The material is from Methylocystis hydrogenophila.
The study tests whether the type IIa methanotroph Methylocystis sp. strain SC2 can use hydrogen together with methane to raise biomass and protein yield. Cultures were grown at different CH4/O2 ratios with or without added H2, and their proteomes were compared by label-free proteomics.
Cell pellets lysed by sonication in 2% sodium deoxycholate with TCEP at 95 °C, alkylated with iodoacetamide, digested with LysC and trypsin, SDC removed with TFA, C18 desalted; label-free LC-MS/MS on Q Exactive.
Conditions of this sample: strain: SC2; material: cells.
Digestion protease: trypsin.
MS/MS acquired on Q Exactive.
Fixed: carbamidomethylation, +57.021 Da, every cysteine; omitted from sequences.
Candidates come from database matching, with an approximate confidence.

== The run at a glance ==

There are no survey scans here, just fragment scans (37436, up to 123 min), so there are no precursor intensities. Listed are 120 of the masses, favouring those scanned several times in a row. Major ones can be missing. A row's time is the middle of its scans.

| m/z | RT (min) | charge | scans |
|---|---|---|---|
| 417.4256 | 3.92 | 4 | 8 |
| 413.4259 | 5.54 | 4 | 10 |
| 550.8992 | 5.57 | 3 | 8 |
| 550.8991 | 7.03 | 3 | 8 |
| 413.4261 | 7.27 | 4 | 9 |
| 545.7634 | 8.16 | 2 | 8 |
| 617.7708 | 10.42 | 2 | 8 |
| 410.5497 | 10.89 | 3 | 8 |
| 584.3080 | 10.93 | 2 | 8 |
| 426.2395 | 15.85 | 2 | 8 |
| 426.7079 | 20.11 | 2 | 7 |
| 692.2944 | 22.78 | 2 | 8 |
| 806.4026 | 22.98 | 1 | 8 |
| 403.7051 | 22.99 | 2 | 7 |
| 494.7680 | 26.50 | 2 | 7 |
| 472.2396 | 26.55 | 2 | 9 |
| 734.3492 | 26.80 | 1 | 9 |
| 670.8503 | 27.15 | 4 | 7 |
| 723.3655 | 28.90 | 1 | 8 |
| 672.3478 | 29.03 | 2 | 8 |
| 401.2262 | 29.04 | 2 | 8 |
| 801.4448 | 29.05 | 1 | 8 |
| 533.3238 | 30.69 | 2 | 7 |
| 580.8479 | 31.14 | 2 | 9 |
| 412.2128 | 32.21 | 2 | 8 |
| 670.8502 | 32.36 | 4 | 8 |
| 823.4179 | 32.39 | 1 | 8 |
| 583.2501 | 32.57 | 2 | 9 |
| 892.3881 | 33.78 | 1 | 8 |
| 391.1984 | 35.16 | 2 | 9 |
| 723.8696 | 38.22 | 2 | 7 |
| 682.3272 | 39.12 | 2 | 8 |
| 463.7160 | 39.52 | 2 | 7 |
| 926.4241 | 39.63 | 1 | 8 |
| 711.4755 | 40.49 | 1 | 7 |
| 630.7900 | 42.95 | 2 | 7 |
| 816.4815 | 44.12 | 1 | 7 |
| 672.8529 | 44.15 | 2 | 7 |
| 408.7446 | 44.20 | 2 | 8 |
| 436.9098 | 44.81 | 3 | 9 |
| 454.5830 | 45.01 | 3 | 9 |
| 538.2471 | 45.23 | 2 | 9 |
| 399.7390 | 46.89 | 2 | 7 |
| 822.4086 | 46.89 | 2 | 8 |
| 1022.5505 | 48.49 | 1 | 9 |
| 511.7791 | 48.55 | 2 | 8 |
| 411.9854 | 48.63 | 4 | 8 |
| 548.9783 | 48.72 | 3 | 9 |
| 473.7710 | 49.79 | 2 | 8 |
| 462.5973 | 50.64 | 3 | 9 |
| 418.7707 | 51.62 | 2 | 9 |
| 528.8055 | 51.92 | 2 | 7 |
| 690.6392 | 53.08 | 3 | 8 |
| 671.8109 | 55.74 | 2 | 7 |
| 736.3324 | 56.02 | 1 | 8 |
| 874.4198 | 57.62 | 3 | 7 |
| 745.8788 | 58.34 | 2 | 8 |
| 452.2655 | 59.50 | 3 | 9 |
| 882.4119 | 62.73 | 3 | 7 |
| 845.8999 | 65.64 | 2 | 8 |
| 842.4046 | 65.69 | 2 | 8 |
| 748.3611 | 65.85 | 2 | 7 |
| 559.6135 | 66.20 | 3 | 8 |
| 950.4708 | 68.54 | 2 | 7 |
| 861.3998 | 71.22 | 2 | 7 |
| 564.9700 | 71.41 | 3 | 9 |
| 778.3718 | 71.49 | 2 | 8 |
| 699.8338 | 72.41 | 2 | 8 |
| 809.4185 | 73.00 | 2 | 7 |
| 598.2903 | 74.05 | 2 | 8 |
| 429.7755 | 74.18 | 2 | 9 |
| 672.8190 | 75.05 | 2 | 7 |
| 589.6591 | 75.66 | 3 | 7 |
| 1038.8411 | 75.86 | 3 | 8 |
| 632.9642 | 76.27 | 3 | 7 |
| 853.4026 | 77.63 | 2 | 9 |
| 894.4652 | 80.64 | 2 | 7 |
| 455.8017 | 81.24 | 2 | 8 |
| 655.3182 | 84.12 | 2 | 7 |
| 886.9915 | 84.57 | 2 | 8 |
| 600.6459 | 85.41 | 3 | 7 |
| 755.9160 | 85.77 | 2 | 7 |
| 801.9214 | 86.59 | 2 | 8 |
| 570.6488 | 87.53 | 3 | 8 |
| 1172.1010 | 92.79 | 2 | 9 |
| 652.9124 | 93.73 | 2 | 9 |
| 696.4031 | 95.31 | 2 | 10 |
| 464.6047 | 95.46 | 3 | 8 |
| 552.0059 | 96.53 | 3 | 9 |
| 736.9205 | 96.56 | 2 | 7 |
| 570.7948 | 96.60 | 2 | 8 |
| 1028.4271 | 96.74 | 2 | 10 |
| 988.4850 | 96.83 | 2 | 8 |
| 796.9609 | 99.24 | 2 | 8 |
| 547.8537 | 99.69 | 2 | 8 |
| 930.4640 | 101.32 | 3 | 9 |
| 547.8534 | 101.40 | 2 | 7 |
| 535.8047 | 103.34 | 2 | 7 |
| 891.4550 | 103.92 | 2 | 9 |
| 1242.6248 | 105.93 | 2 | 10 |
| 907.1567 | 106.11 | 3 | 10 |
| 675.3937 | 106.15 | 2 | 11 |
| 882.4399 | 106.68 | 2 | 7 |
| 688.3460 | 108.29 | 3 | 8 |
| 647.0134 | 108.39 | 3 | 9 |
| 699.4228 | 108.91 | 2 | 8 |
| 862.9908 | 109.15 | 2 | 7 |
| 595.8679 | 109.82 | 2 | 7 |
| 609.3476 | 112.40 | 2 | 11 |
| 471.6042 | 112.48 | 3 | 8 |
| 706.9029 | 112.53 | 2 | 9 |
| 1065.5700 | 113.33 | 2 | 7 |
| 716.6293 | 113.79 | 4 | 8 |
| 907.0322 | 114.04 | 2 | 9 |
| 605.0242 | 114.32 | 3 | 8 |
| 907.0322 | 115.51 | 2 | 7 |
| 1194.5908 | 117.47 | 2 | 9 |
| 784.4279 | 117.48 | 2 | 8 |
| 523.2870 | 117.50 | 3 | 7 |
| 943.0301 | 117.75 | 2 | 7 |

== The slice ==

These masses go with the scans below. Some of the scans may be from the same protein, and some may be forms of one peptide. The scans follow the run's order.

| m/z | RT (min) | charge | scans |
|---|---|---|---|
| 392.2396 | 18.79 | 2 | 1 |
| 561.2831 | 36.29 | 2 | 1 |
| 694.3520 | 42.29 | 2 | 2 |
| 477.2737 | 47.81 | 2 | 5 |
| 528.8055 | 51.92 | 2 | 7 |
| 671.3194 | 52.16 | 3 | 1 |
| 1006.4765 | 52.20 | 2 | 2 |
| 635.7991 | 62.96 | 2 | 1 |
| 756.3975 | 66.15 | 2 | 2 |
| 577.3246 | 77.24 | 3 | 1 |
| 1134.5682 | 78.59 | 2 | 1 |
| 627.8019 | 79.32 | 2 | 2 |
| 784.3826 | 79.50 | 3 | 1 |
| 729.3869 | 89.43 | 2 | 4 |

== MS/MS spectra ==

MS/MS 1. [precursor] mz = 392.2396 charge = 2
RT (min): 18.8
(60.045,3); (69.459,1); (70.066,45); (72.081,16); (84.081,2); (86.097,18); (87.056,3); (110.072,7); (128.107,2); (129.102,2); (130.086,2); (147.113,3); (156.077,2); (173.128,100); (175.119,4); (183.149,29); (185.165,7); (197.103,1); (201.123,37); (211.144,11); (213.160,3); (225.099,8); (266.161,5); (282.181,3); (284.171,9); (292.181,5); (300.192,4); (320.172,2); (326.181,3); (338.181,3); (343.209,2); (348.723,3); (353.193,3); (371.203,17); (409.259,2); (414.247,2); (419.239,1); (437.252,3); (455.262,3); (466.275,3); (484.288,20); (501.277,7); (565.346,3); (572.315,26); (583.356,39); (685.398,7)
Peak annotations: y_1 +K = 147.11; y_2 +H = 284.17; y_3 +S = 371.20; y_4 +I = 484.29; y_5 +V = 583.36; y_5 2+ = 292.18; y_6 2+ +L = 348.72; b_2 +SL = 201.12; b_3 +V = 300.19; y_1-H2O = 129.10; y_1-NH3 = 130.09; y_2-H2O = 266.16; y_3-H2O = 353.19; y_4-H2O = 466.28; y_5-H2O = 565.35; b_3-H2O = 282.18; a_1 = 60.05; a_2 = 173.13; int LV-CO = 185.17; int SH-CO = 197.10; int LV = 213.16; int SH = 225.10; int ISH-H2O = 320.17; int ISH = 338.18; int VISH = 437.25; immonium V = 72.08; immonium K-NH3 = 84.08; immonium L/I = 86.10; immonium H = 110.07
Shortlist:
#1 SLVISHK, probability 0.99
Protein: Carbonic anhydrase (EHO51_14265, A0A3G8MAF1, Methylocystis rosea)

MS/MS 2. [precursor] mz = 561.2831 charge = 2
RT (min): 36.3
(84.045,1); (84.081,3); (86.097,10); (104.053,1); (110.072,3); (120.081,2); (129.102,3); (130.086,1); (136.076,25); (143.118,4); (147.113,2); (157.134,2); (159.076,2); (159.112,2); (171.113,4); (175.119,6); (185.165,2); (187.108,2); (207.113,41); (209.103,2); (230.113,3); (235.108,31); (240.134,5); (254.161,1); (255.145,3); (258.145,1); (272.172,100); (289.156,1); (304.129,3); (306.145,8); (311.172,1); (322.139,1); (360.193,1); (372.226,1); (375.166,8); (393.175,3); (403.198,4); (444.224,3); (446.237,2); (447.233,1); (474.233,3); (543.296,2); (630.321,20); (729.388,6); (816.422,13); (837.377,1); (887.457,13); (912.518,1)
Peak annotations: y_1 +R = 175.12; y_2 +P = 272.17; y_4 +GD = 444.22; y_6 +SV = 630.32; y_7 +V = 729.39; y_8 +S = 816.42; y_9 +A = 887.46; b_2 +AY = 235.11; b_3 +A = 306.15; b_4 +S = 393.18; y_2-H2O = 254.16; y_2-NH3 = 255.15; b_4-H2O = 375.17; b_5-H2O = 474.23; a_2 = 207.11; int AS = 159.08; int SV-CO = 159.11; int SV = 187.11; int ASV-H2O = 240.13; int ASV = 258.15; int YAS-H2O = 304.13; int YAS = 322.14; immonium Y = 136.08
Shortlist:
#1 AYASVSVGDPR, probability 0.99
Protein: a variant or close relative of aldehyde dehydrogenase (NAD(+)) (F7D13_05380, A0ABX6EHR9, Methylocystis rosea)

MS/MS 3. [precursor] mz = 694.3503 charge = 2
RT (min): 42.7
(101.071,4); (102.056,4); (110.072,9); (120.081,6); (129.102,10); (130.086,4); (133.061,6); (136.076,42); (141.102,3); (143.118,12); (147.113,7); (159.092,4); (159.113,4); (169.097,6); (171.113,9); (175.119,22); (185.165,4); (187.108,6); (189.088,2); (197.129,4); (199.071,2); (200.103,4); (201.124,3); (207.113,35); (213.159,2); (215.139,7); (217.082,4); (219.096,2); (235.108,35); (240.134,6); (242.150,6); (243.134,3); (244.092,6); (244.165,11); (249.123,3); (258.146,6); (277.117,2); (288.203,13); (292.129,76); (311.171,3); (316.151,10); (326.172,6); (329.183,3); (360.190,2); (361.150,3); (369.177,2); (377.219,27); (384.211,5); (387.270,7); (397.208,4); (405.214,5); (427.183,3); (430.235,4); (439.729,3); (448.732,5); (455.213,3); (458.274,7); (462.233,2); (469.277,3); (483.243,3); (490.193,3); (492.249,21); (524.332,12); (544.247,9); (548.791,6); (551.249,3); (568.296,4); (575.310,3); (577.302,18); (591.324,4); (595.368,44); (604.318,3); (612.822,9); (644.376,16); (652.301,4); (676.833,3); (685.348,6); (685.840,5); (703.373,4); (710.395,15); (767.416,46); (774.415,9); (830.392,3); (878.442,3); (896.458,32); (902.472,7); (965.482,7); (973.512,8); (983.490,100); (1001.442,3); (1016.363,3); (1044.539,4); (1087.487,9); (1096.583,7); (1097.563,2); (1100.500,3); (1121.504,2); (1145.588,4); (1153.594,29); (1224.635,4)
Peak annotations: y_1 +R = 175.12; y_2 +I = 288.20; y_3 +V = 387.27; y_4 +H = 524.33; y_5 +A = 595.37; y_6 +D = 710.40; y_7 +G = 767.42; y_7 2+ = 384.21; y_8 +E = 896.46; y_8 2+ = 448.73; y_9 +S = 983.49; y_10 +L = 1096.58; y_10 2+ = 548.79; y_11 +G = 1153.59; y_11 2+ = 577.30; y_12 +A = 1224.64; y_12 2+ = 612.82; b_2 +YA = 235.11; b_3 +G = 292.13; b_4 +L = 405.21; b_5 +S = 492.25; b_11 = 1100.50; y_8-H2O = 878.44; y_8-H2O 2+ = 439.73; y_9-H2O = 965.48; y_9-H2O 2+ = 483.24; y_11-H2O 2+ = 568.30; a_2 = 207.11; a_4 = 377.22; parent-H2O 2+ = 685.35; parent-NH3 2+ = 685.84; int GL-CO = 143.12; int GL = 171.11; int VI-CO = 185.17; int SE-CO = 189.09; int SE-H2O = 199.07; int LS = 201.12; int VI = 213.16; int SE = 217.08; int GLS-H2O = 240.13; int AGL = 242.15; int GDA = 244.09; int GLS = 258.15; int AGLS = 329.18; immonium E = 102.06; immonium H = 110.07; immonium Y = 136.08
Shortlist:
#1 YAGLSEGDAHVIR, probability 0.99
Protein: Carbonic anhydrase (EHO51_14265, A0A3G8MAF1, Methylocystis rosea)

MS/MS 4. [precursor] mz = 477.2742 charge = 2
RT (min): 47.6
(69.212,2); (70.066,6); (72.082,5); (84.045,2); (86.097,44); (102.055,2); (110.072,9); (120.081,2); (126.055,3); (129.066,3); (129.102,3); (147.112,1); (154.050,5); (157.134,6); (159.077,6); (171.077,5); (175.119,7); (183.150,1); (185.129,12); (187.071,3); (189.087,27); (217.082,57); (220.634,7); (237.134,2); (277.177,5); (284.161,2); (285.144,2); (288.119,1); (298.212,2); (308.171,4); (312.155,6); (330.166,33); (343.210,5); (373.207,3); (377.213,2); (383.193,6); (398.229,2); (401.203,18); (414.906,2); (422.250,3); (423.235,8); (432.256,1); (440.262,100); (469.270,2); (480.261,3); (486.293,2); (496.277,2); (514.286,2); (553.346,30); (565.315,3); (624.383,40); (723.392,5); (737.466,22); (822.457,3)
Peak annotations: y_1 +R = 175.12; y_3 +PA = 343.21; y_4 +P = 440.26; y_4 2+ = 220.63; y_5 +L = 553.35; y_5 2+ = 277.18; y_6 +A = 624.38; y_7 +L = 737.47; b_2 +SE = 217.08; b_3 +L = 330.17; b_4 +A = 401.20; b_5 +L = 514.29; y_4-H2O = 422.25; y_4-NH3 = 423.24; b_3-H2O = 312.16; b_4-H2O = 383.19; b_5-H2O = 496.28; a_2 = 189.09; a_4 = 373.21; a_5 = 486.29; int LA-CO = 157.13; int LA = 185.13; int LAL = 298.21; immonium P = 70.07; immonium E-H2O = 84.05; immonium L/I = 86.10; immonium E = 102.06
Shortlist:
#1 SELALPPAR, probability 0.99
Protein: Carbonic anhydrase (EHO51_14265, A0A3G8MAF1, Methylocystis rosea)

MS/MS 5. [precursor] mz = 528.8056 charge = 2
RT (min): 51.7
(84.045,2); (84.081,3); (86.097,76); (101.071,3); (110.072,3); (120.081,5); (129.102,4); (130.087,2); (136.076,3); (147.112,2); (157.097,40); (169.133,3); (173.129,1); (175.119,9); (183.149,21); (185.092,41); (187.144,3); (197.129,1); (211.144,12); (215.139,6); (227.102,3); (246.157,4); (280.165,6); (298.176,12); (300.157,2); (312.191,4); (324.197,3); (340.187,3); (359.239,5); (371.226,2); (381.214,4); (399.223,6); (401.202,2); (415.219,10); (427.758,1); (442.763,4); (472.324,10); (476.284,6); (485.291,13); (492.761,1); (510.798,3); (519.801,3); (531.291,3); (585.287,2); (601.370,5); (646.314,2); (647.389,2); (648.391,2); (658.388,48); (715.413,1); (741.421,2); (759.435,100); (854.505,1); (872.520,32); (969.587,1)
Peak annotations: y_1 +R = 175.12; y_2 +A = 246.16; y_3 +I = 359.24; y_4 +I = 472.32; y_5 +Q(deam) = 601.37; y_6 +G = 658.39; y_7 +T = 759.44; y_8 +I = 872.52; y_9 2+ +P = 485.29; b_2 +SP = 185.09; b_3 +I = 298.18; b_4 +T = 399.22; b_6 +GQ(deam) = 585.29; y_7-H2O = 741.42; y_8-H2O = 854.51; y_8-H2O 2+ = 427.76; y_9-H2O 2+ = 476.28; b_3-H2O = 280.17; b_4-H2O = 381.21; a_2 = 157.10; a_4 = 371.23; parent-H2O 2+ = 519.80; int PI-CO = 183.15; int IT-CO = 187.14; int IT-H2O = 197.13; int PI = 211.14; int IT = 215.14; int GQ(deam)I = 300.16; int PIT = 312.19; int ITGQ(deam) = 401.20; immonium L/I = 86.10
Shortlist:
#1 SPITGQ(deam)IIAR, probability 0.99
Protein: aldehyde dehydrogenase (NAD(+)) (F7D13_05380, A0ABX6EHR9, Methylocystis rosea)

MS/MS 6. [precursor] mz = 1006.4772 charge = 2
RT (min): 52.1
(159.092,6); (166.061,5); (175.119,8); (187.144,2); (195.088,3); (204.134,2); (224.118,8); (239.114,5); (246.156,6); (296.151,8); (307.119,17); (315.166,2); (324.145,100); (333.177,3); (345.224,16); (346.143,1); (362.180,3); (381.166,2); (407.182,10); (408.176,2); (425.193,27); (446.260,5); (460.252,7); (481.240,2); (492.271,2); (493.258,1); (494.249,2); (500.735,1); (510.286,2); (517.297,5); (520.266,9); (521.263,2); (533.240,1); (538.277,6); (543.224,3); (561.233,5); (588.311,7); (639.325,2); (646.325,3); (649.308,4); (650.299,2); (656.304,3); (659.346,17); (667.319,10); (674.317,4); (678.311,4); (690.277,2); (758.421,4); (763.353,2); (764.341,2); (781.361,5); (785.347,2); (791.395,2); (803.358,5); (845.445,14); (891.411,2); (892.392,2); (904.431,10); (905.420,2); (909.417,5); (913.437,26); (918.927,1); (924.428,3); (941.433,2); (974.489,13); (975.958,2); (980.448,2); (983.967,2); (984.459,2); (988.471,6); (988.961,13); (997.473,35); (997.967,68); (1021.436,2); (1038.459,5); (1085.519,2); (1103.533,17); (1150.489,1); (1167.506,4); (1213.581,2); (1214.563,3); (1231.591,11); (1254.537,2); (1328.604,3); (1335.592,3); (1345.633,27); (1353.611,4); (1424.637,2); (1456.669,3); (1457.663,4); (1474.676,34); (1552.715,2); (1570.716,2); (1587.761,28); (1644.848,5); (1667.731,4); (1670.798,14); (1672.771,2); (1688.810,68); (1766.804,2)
Peak annotations: y_1 +R = 175.12; y_2 +A = 246.16; y_3 +V = 345.22; y_4 +D = 460.25; y_5 +Q = 588.31; y_6 +A = 659.35; y_7 +V = 758.42; y_8 +S = 845.45; y_9 +E = 974.49; y_10 +E = 1103.53; y_11 +Q = 1231.59; y_12 +N = 1345.63; y_13 +E = 1474.68; y_14 +I = 1587.76; y_15 +T = 1688.81; y_16 2+ +H = 913.44; b_2 +WH = 324.15; b_3 +T = 425.19; b_4 +I = 538.28; b_5 +E = 667.32; b_6 +N = 781.36; b_7 +Q = 909.42; b_8 +E = 1038.46; b_9 +E = 1167.51; b_10 +S = 1254.54; b_11 +V = 1353.61; b_12 +A = 1424.64; b_13 +Q = 1552.72; b_14 +D = 1667.73; b_15 +V = 1766.80; y_10-H2O = 1085.52; y_11-H2O = 1213.58; y_11-NH3 = 1214.56; y_12-NH3 = 1328.60; y_13-H2O = 1456.67; y_13-NH3 = 1457.66; y_15-H2O = 1670.80; y_16-H2O 2+ = 904.43; b_3-H2O = 407.18; b_4-H2O = 520.27; b_5-H2O = 649.31; b_6-H2O = 763.35; b_6-NH3 = 764.34; b_7-H2O = 891.41; b_7-NH3 = 892.39; b_8-NH3 = 1021.44; b_9-NH3 = 1150.49; b_11-H2O = 1335.59; a_2 = 296.15; a_4 = 510.29; a_5 = 639.33; parent-H2O 2+ = 997.47; parent-NH3 2+ = 997.97; int HT = 239.11; int HTIE = 481.24; immonium W = 159.09
Shortlist:
#1 WHTIENQEESVAQDVAR, probability 0.99
Protein: Carbonic anhydrase (EHO51_14265, A0A3G8MAF1, Methylocystis rosea)

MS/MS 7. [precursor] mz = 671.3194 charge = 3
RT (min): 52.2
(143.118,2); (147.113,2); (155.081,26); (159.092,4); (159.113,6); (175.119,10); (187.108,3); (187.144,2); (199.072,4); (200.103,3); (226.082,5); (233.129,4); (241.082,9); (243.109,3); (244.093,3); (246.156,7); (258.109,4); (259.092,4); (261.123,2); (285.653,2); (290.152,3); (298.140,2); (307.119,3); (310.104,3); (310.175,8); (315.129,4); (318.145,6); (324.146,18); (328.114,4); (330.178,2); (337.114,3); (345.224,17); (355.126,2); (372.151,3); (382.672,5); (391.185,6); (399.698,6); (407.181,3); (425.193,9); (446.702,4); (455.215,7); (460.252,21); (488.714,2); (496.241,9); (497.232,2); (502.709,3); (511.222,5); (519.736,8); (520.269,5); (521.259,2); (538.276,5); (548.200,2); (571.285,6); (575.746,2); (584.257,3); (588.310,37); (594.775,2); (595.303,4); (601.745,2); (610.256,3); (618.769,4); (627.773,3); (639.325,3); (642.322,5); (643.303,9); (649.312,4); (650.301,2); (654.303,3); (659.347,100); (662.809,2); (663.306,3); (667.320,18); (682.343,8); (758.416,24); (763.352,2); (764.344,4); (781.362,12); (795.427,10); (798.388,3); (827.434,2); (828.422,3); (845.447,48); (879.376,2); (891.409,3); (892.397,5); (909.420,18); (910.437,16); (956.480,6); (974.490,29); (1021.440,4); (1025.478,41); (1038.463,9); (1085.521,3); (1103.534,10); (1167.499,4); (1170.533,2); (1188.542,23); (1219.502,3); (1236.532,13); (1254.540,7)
The same neutral mass as scan 6, in a different charge state and at about the same time. Recurring here: that scan's y_3, y_4, y_5, y_6, y_7, y_8, y_9 and y_10.
Peak annotations: y_1 +R = 175.12; y_2 +A = 246.16; y_3 +V = 345.22; y_4 +D = 460.25; y_5 +Q = 588.31; y_6 +A = 659.35; y_6 2+ = 330.18; y_7 +V = 758.42; y_8 +S = 845.45; y_9 +E = 974.49; y_10 +E = 1103.53; b_2 +WH = 324.15; b_3 +T = 425.19; b_4 +I = 538.28; b_5 +E = 667.32; b_6 +N = 781.36; b_6 2+ = 391.19; b_7 +Q = 909.42; b_7 2+ = 455.22; b_8 +E = 1038.46; b_8 2+ = 519.74; b_9 +E = 1167.50; b_9 2+ = 584.26; b_10 +S = 1254.54; b_10 2+ = 627.77; y_5-NH3 = 571.29; y_5-H2O 2+ = 285.65; y_6-NH3 = 642.32; y_8-H2O = 827.43; y_8-NH3 = 828.42; y_9-H2O = 956.48; y_10-H2O = 1085.52; b_3-H2O = 407.18; b_4-H2O = 520.27; b_5-H2O = 649.31; b_6-H2O = 763.35; b_6-NH3 2+ = 382.67; b_7-H2O = 891.41; b_7-NH3 = 892.40; b_7-NH3 2+ = 446.70; b_8-NH3 = 1021.44; b_8-NH3 2+ = 511.22; b_9-NH3 2+ = 575.75; b_10-H2O = 1236.53; b_10-H2O 2+ = 618.77; a_5 = 639.33; int SV-CO = 159.11; int SV = 187.11; int AQ = 200.10; int EN-H2O = 226.08; int EE-H2O = 241.08; int NQ = 243.11; int EN = 244.09; int QE = 258.11; int EE = 259.09; int AQD = 315.13; int ENQ = 372.15; immonium W = 159.09
Shortlist:
#1 WHTIENQEESVAQDVAR, probability 0.98
Protein: Carbonic anhydrase (EHO51_14265, A0A3G8MAF1, Methylocystis rosea)
Probable second peptide in the scan: GPYDDLSVGEYK (2+), giving y_1 = 147.11; b_2 = 155.08; y_2 = 310.18; b_3 = 318.15; y_4 = 496.24; b_5 = 548.20; y_6 = 682.34; y_7 = 795.43; y_9 = 1025.48; y_10 = 1188.54

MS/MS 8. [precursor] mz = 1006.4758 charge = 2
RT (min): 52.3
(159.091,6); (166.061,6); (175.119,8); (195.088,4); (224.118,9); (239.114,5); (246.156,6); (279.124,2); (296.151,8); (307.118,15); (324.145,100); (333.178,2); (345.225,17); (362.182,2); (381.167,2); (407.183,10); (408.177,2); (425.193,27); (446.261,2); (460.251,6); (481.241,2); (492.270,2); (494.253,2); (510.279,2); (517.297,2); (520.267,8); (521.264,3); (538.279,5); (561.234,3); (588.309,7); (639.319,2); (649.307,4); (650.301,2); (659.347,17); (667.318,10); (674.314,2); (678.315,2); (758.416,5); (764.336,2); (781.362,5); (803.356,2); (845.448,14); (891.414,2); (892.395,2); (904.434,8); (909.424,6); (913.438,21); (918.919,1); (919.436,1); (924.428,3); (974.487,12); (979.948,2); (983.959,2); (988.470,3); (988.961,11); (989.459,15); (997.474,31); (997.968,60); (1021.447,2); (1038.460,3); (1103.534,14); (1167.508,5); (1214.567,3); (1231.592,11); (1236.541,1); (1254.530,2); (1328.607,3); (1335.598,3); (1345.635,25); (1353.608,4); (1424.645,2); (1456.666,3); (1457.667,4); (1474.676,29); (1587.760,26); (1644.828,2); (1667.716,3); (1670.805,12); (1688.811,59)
Same neutral mass as scan 7, at another charge and at about the same time. Shared peaks include scan 7's y_3, y_4, y_5, y_6, y_7, y_8, y_9 and y_10.
Peak annotations: y_1 +R = 175.12; y_2 +A = 246.16; y_3 +V = 345.23; y_4 +D = 460.25; y_5 +Q = 588.31; y_6 +A = 659.35; y_7 +V = 758.42; y_8 +S = 845.45; y_9 +E = 974.49; y_10 +E = 1103.53; y_11 +Q = 1231.59; y_12 +N = 1345.64; y_13 +E = 1474.68; y_14 +I = 1587.76; y_15 +T = 1688.81; y_16 2+ +H = 913.44; b_2 +WH = 324.15; b_3 +T = 425.19; b_4 +I = 538.28; b_5 +E = 667.32; b_6 +N = 781.36; b_7 +Q = 909.42; b_8 +E = 1038.46; b_9 +E = 1167.51; b_10 +S = 1254.53; b_11 +V = 1353.61; b_12 +A = 1424.65; b_14 +QD = 1667.72; y_11-NH3 = 1214.57; y_12-NH3 = 1328.61; y_13-H2O = 1456.67; y_15-H2O = 1670.81; y_16-H2O 2+ = 904.43; b_3-H2O = 407.18; b_4-H2O = 520.27; b_5-H2O = 649.31; b_6-NH3 = 764.34; b_7-H2O = 891.41; b_7-NH3 = 892.40; b_11-H2O = 1335.60; a_2 = 296.15; a_4 = 510.28; parent-H2O 2+ = 997.47; parent-NH3 2+ = 997.97; int HT = 239.11; int HTIE = 481.24; immonium W = 159.09; y_13-H2O isotope = 1457.67
Shortlist:
#1 WHTIENQEESVAQDVAR, probability 0.99
Protein: Carbonic anhydrase (EHO51_14265, A0A3G8MAF1, Methylocystis rosea)

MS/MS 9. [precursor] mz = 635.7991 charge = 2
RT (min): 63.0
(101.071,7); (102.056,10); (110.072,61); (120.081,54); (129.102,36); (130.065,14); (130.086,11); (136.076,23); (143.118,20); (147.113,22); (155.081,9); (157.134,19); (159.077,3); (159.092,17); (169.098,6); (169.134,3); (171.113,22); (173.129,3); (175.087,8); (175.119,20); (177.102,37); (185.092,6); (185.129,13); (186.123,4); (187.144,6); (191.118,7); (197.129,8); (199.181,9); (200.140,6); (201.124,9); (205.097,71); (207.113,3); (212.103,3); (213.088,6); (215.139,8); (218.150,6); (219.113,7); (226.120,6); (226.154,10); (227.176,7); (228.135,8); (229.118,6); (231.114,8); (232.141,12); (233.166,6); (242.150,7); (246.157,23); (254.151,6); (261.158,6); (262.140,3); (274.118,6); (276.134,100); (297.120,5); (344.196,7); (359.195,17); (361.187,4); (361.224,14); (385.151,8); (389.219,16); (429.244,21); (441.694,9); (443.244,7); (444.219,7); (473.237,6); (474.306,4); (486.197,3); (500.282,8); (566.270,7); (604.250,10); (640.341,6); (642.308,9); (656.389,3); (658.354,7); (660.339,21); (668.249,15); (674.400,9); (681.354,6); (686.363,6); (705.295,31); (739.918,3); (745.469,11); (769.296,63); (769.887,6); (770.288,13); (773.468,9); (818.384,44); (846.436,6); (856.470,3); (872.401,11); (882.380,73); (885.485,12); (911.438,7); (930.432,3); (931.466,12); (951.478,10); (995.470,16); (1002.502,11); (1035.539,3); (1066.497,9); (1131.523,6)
Peak annotations: y_1 +R = 175.12; y_2 +A = 246.16; y_3 +D = 361.19; y_5 +CM(ox) = 668.25; y_6 +T = 769.30; y_6 2+ = 385.15; y_7 +L = 882.38; y_7 2+ = 441.69; y_8 +I = 995.47; y_9 +A = 1066.50; b_2 +GF = 205.10; b_3 +A = 276.13; b_4 +I = 389.22; y_4-CH4SO = 444.22; y_5-CH4SO = 604.25; y_6-CH4SO = 705.30; y_7-CH4SO = 818.38; y_8-CH4SO = 931.47; y_9-CH4SO = 1002.50; a_2 = 177.10; a_4 = 361.22; immonium F = 120.08
Shortlist:
#1 GFAILTCM(ox)DAR, probability 0.99
Protein: Carbonic anhydrase (EHO51_14265, A0A3G8MAF1, Methylocystis rosea)

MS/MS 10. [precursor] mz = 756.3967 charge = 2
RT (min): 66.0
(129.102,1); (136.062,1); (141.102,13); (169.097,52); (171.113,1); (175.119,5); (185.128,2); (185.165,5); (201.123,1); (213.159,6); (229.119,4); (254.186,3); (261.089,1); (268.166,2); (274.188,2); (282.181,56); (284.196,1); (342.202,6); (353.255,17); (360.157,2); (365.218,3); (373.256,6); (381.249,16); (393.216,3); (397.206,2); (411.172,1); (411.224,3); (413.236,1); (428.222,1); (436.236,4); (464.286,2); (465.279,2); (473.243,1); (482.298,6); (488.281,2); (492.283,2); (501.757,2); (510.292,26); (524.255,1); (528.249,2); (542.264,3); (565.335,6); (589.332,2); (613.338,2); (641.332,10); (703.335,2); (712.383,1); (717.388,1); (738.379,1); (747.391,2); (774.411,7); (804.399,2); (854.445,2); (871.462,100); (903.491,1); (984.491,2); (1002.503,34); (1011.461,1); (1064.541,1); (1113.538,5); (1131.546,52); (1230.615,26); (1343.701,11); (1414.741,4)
Peak annotations: y_1 +R = 175.12; y_2 +V = 274.19; y_3 +V = 373.26; y_4 +D = 488.28; y_5 +T = 589.33; y_6 +Q = 717.39; y_7 +G = 774.41; y_8 +P = 871.46; y_8 2+ = 436.24; y_9 +M = 1002.50; y_9 2+ = 501.76; y_10 +E = 1131.55; y_11 +V = 1230.62; y_12 +L = 1343.70; y_13 +A = 1414.74; b_2 +PA = 169.10; b_3 +L = 282.18; b_4 +V = 381.25; b_5 +E = 510.29; b_6 +M = 641.33; b_7 +P = 738.38; y_9-H2O = 984.49; y_10-H2O = 1113.54; b_5-H2O = 492.28; a_2 = 141.10; a_3 = 254.19; a_4 = 353.26; a_5 = 482.30; a_6 = 613.34; parent-H2O 2+ = 747.39; int AL = 185.13; int LV-CO = 185.17; int VE-CO = 201.12; int LV = 213.16; int VE = 229.12; int EM = 261.09; int ALV = 284.20; int LVE = 342.20; int VEM = 360.16; int LVEM = 473.24
Shortlist:
#1 PALVEMPGQTDVVR, probability 0.99
Protein: aldehyde dehydrogenase (NAD(+)) (F7D13_05380, A0ABX6EHR9, Methylocystis rosea)

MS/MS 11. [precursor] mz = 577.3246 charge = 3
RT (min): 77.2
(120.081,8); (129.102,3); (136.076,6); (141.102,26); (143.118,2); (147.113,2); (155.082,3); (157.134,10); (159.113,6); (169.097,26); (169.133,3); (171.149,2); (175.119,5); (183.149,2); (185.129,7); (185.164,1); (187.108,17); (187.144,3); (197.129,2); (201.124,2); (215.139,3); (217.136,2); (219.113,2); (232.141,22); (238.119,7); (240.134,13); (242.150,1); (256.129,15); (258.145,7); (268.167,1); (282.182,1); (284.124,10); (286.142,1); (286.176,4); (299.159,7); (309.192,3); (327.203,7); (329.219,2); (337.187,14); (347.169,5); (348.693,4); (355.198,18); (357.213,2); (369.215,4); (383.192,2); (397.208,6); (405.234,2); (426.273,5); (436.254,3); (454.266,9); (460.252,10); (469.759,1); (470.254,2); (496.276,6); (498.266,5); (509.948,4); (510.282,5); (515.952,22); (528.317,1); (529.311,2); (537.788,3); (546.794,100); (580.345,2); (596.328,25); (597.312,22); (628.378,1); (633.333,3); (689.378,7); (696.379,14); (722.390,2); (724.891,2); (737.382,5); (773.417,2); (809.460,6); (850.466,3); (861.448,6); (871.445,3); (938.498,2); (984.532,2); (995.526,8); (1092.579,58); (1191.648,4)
Peak annotations: y_1 +R = 175.12; y_2 +G = 232.14; y_3 +D = 347.17; y_4 +L = 460.25; y_5 +H = 597.31; y_5 2+ = 299.16; y_6 +V = 696.38; y_6 2+ = 348.69; y_7 +I = 809.46; y_7 2+ = 405.23; y_8 +E = 938.50; y_8 2+ = 469.76; y_9 +G = 995.53; y_9 2+ = 498.27; y_10 +P = 1092.58; y_10 2+ = 546.79; y_11 +V = 1191.65; y_11 2+ = 596.33; y_13 2+ +SV = 689.38; y_14 2+ +A = 724.89; y_15 2+ +P = 773.42; y_15 3+ = 515.95; b_2 +LA = 185.13; b_3 +P = 282.18; y_10-H2O 2+ = 537.79; a_2 = 157.13; int AP-CO = 141.10; int PG = 155.08; int SV-CO = 159.11; int AP = 169.10; int VP-CO = 169.13; int SV = 187.11; int VP = 197.13; int PAS-H2O = 238.12; int APA = 240.13; int PAS = 256.13; int ASV = 258.15; int SVV-H2O = 268.17; int PGE = 284.12; int LDG = 286.14; int SVV = 286.18; int PASV = 355.20; int ASVV = 357.21; int VPGE = 383.19; int PGEI = 397.21; int PASVV = 454.27; int PGEIV = 496.28; int PGEIVH = 633.33
Shortlist:
#1 LAPASVVPGEIVHLDGR, probability 0.99
Protein: tRNA-specific 2-thiouridylase MnmA (mnmA, A0A3G8M2I4, Methylocystis rosea)

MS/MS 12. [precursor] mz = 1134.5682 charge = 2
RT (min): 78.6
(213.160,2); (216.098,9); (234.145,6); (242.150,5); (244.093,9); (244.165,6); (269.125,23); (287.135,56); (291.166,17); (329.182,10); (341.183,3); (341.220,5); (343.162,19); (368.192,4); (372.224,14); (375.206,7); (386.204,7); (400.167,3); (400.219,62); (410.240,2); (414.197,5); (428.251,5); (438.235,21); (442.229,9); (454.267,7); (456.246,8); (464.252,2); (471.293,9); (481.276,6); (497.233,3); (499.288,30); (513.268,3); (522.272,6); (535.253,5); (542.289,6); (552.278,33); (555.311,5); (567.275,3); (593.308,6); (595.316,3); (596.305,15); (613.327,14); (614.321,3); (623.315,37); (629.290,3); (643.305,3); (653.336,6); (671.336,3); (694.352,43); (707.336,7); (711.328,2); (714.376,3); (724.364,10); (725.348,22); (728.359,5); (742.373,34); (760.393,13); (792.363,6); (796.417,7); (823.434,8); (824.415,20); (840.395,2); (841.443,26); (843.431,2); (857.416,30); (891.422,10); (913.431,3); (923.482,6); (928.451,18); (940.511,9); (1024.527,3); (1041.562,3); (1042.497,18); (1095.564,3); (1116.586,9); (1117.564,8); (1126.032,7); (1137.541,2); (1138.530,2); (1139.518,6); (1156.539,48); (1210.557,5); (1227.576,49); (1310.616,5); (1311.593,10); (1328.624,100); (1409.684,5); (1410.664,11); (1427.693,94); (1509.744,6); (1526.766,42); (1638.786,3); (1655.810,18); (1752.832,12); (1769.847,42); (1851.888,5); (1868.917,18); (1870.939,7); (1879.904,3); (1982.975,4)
Peak annotations: y_2 +SK = 234.15; y_3 +G = 291.17; y_4 +F = 438.24; y_5 +N = 552.28; y_6 +A = 623.32; y_7 +A = 694.35; y_8 +Y = 857.42; y_9 +A = 928.45; y_10 +N = 1042.50; y_11 +N = 1156.54; y_12 +A = 1227.58; y_13 +T = 1328.62; y_14 +V = 1427.69; y_15 +V = 1526.77; y_16 +E = 1655.81; y_17 +N = 1769.85; y_18 +V = 1868.92; b_3 +ASQ = 287.14; b_4 +I = 400.22; b_5 +V = 499.29; b_6 +N = 613.33; b_7 +E = 742.37; b_8 +V = 841.44; b_9 +V = 940.51; b_10 +T = 1041.56; y_5-NH3 = 535.25; y_8-NH3 = 840.40; y_11-H2O = 1138.53; y_11-NH3 = 1139.52; y_12-NH3 = 1210.56; y_13-H2O = 1310.62; y_13-NH3 = 1311.59; y_14-H2O = 1409.68; y_14-NH3 = 1410.66; y_15-NH3 = 1509.74; y_16-NH3 = 1638.79; y_17-NH3 = 1752.83; y_18-NH3 = 1851.89; b_3-H2O = 269.13; b_5-H2O = 481.28; b_6-H2O = 595.32; b_6-NH3 = 596.31; b_7-H2O = 724.36; b_7-NH3 = 725.35; b_8-H2O = 823.43; b_8-NH3 = 824.42; b_9-NH3 = 923.48; b_10-NH3 = 1024.53; b_11-NH3 = 1095.56; a_4 = 372.22; a_5 = 471.29; a_7 = 714.38; int IV = 213.16; int SQ = 216.10; int QI = 242.15; int NE = 244.09; int SQI = 329.18; int QIV = 341.22; int VNE = 343.16; int VTAN = 386.20; int SQIV = 428.25; int VNEV = 442.23; int IVNE = 456.25
Shortlist:
#1 ASQIVNEVVTANNAYAANFGSK, probability 0.99
Protein: Carbonic anhydrase (EHO51_14265, A0A3G8MAF1, Methylocystis rosea)

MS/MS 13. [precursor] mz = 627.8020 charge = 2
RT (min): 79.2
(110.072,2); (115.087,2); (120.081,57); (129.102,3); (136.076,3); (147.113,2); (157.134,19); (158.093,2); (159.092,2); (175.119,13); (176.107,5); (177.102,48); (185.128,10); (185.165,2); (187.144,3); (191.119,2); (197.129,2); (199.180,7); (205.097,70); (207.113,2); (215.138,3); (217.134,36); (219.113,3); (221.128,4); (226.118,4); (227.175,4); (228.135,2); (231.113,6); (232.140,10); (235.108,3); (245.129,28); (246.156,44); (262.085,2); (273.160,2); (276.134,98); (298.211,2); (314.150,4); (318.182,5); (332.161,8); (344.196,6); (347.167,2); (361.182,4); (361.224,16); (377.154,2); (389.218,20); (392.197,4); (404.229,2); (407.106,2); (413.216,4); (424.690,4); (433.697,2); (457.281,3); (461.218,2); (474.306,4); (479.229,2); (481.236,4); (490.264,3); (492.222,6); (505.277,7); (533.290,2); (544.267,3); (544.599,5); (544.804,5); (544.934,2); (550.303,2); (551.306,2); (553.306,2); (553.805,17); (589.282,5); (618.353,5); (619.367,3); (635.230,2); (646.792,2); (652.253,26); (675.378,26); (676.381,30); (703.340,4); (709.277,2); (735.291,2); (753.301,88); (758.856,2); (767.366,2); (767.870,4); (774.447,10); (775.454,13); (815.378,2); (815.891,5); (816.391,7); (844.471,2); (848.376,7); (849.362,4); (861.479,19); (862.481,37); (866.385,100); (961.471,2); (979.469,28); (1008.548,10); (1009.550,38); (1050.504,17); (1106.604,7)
Relative to scan 9, the neutral mass is about 15.99 Da lighter. Recurring here: that scan's b_2, b_3, b_4, y_1, y_2 and y_3. Shifted by that mass, divided by the ion's charge: that scan's y_5 to 652.25, y_6 to 753.30, y_6 2+ to 377.15, y_7 to 866.39, y_7 2+ to 433.70.
Peak annotations: y_1 +R = 175.12; y_2 +A = 246.16; y_3 +D = 361.18; y_4 +M = 492.22; y_5 +C = 652.25; y_6 +T = 753.30; y_6 2+ = 377.15; y_7 +L = 866.39; y_7 2+ = 433.70; y_8 +I = 979.47; y_9 +A = 1050.50; b_2 +GF = 205.10; b_3 +A = 276.13; b_4 +I = 389.22; y_1-NH3 = 158.09; y_5-NH3 = 635.23; y_6-H2O = 735.29; y_7-H2O = 848.38; y_7-NH3 = 849.36; y_7-H2O 2+ = 424.69; y_8-H2O 2+ = 481.24; a_2 = 177.10; a_4 = 361.22; int AI-CO = 157.13; int AI = 185.13; int LT-CO = 187.14; int FA-CO = 191.12; int LT-H2O = 197.13; int IL-CO = 199.18; int LT = 215.14; int FA = 219.11; int IL = 227.18; int TC = 262.09; int AIL = 298.21; int CMD = 407.11; immonium F = 120.08
Shortlist:
#1 GFAILTCMDAR, probability 0.99
Protein: Carbonic anhydrase (EHO51_14265, A0A3G8MAF1, Methylocystis rosea)

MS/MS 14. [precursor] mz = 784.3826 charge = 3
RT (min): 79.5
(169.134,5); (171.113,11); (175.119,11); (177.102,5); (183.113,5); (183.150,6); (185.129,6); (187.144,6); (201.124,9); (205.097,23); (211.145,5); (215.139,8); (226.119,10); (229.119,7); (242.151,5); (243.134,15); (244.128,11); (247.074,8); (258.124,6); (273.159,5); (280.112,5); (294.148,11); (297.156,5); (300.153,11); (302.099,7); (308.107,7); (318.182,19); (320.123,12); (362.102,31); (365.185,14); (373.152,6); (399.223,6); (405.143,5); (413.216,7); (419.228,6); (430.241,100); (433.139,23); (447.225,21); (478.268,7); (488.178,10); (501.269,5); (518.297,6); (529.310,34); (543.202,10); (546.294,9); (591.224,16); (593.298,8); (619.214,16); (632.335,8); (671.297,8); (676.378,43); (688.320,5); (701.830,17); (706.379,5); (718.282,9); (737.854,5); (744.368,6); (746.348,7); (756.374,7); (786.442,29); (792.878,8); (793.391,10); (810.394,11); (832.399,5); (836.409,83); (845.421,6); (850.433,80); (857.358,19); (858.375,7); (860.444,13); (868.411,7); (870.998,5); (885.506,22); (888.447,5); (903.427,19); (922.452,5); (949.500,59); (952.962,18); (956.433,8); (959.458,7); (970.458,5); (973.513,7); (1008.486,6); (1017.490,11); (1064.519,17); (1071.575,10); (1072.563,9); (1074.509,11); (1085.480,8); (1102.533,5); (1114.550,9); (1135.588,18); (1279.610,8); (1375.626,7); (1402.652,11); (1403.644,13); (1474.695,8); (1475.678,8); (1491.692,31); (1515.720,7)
Peak annotations: y_1 +R = 175.12; y_4 +PTG = 430.24; y_5 +V = 529.31; y_6 +F = 676.38; y_7 +C = 836.41; y_8 +I = 949.50; y_9 +D = 1064.52; y_11 +SQ = 1279.61; y_13 +PD = 1491.69; y_13 2+ = 746.35; y_14 2+ +K = 810.39; y_16 2+ +AD = 903.43; y_17 2+ +V = 952.96; y_18 2+ +E = 1017.49; y_20 2+ +GL = 1102.53; b_2 +FG = 205.10; b_3 +L = 318.18; b_4 +E = 447.23; b_5 +V = 546.29; b_8 +ADK = 860.44; b_13 = 1402.65; b_13 2+ = 701.83; b_14 +I = 1515.72; y_4-NH3 = 413.22; y_18-H2O 2+ = 1008.49; a_2 = 177.10; a_4 = 419.23; a_5 = 518.30; int GL = 171.11; int EV-CO = 201.12; int LE-CO = 215.14; int EV = 229.12; int LE = 243.13; int DK = 244.13; int CF-CO = 280.11; int CF = 308.11; int GLEV = 399.22; int PDSQD = 543.20; b_13 isotope = 1403.64
Shortlist:
#1 FGLEVADKPDSQDICFVPTGR, probability 0.99
Protein: tRNA-specific 2-thiouridylase MnmA (mnmA, A0A3G8M2I4, Methylocystis rosea)

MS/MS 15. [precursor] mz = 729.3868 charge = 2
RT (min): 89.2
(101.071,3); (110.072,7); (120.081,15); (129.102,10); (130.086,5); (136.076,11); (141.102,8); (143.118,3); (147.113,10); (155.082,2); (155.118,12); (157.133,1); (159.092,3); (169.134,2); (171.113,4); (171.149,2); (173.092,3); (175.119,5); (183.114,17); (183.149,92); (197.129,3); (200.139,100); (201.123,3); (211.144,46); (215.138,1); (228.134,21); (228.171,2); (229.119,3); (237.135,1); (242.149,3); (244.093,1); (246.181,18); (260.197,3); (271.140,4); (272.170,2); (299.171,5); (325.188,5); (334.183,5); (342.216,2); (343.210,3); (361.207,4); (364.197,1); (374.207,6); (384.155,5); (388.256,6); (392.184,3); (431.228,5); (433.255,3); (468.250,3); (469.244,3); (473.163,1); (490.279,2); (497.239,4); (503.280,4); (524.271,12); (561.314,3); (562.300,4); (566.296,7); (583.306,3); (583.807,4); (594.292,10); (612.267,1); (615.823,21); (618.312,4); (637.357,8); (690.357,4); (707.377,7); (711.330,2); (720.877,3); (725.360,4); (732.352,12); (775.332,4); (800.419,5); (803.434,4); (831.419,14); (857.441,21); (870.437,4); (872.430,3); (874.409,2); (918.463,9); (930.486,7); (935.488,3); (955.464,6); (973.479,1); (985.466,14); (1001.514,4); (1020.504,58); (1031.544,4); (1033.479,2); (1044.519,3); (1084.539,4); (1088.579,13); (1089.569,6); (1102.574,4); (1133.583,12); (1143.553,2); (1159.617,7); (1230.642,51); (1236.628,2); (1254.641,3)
Peak annotations: y_1 +K = 147.11; y_2 +V = 246.18; y_3 +D = 361.21; y_4 +Y = 524.27; y_5 +I = 637.36; y_6 +Y = 800.42; y_7 +G = 857.44; y_8 +Y = 1020.50; y_9 +I = 1133.58; y_10 +P = 1230.64; y_10 2+ = 615.82; b_2 +NI = 228.13; b_3 +P = 325.19; y_1-H2O = 129.10; y_1-NH3 = 130.09; y_2-H2O = 228.17; a_2 = 200.14; parent-NH3 2+ = 720.88; int IP-CO = 183.15; int IP = 211.14; int PIY = 374.21; int YGY = 384.16; int IYD = 392.18; int PIYG = 431.23; int IYGY = 497.24; int PIYGY = 594.29; int PIYGYI = 707.38; immonium Y = 136.08
Shortlist:
#1 NIPIYGYIYDVK, probability 0.99
Protein: Carbonic anhydrase (EHO51_14265, A0A3G8MAF1, Methylocystis rosea)

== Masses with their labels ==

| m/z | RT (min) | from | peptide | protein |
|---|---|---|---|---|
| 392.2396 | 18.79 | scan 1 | SLVISHK | Carbonic anhydrase (A0A3G8MAF1) |
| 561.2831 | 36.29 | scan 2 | AYASVSVGDPR | a variant or close relative of aldehyde dehydrogenase (NAD(+)) (A0ABX6EHR9) |
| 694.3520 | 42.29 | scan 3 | YAGLSEGDAHVIR | Carbonic anhydrase (A0A3G8MAF1) |
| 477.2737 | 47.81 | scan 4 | SELALPPAR | Carbonic anhydrase (A0A3G8MAF1) |
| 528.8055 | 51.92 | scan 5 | SPITGQ(deam)IIAR | aldehyde dehydrogenase (NAD(+)) (A0ABX6EHR9) |
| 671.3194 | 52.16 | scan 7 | WHTIENQEESVAQDVAR | Carbonic anhydrase (A0A3G8MAF1) |
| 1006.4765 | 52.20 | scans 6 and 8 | WHTIENQEESVAQDVAR | Carbonic anhydrase (A0A3G8MAF1) |
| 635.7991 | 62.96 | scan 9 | GFAILTCM(ox)DAR | Carbonic anhydrase (A0A3G8MAF1) |
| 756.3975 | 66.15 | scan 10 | PALVEMPGQTDVVR | aldehyde dehydrogenase (NAD(+)) (A0ABX6EHR9) |
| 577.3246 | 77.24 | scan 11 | LAPASVVPGEIVHLDGR | mnmA |
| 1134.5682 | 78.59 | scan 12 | ASQIVNEVVTANNAYAANFGSK | Carbonic anhydrase (A0A3G8MAF1) |
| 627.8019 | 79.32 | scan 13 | GFAILTCMDAR | Carbonic anhydrase (A0A3G8MAF1) |
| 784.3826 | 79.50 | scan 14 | FGLEVADKPDSQDICFVPTGR | mnmA |
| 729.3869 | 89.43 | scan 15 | NIPIYGYIYDVK | Carbonic anhydrase (A0A3G8MAF1) |

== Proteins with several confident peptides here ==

- Scans 1, 3, 4, 6, 7, 8, 9, 12, 13 and 15: 7 peptides of Carbonic anhydrase (EHO51_14265, A0A3G8MAF1, Methylocystis rosea). These scans cover residues 2-43, 49-61, 74-80, 140-156 and 166-177 of its 194 residues.
- Scans 2, 5 and 10: 3 peptides of aldehyde dehydrogenase (NAD(+)) (F7D13_05380, A0ABX6EHR9, Methylocystis rosea) or of its close relatives.
- Scans 11 and 14: 2 peptides of tRNA-specific 2-thiouridylase MnmA (mnmA, A0A3G8M2I4, Methylocystis rosea). These scans cover residues 200-220 and 228-244 of its 410 residues.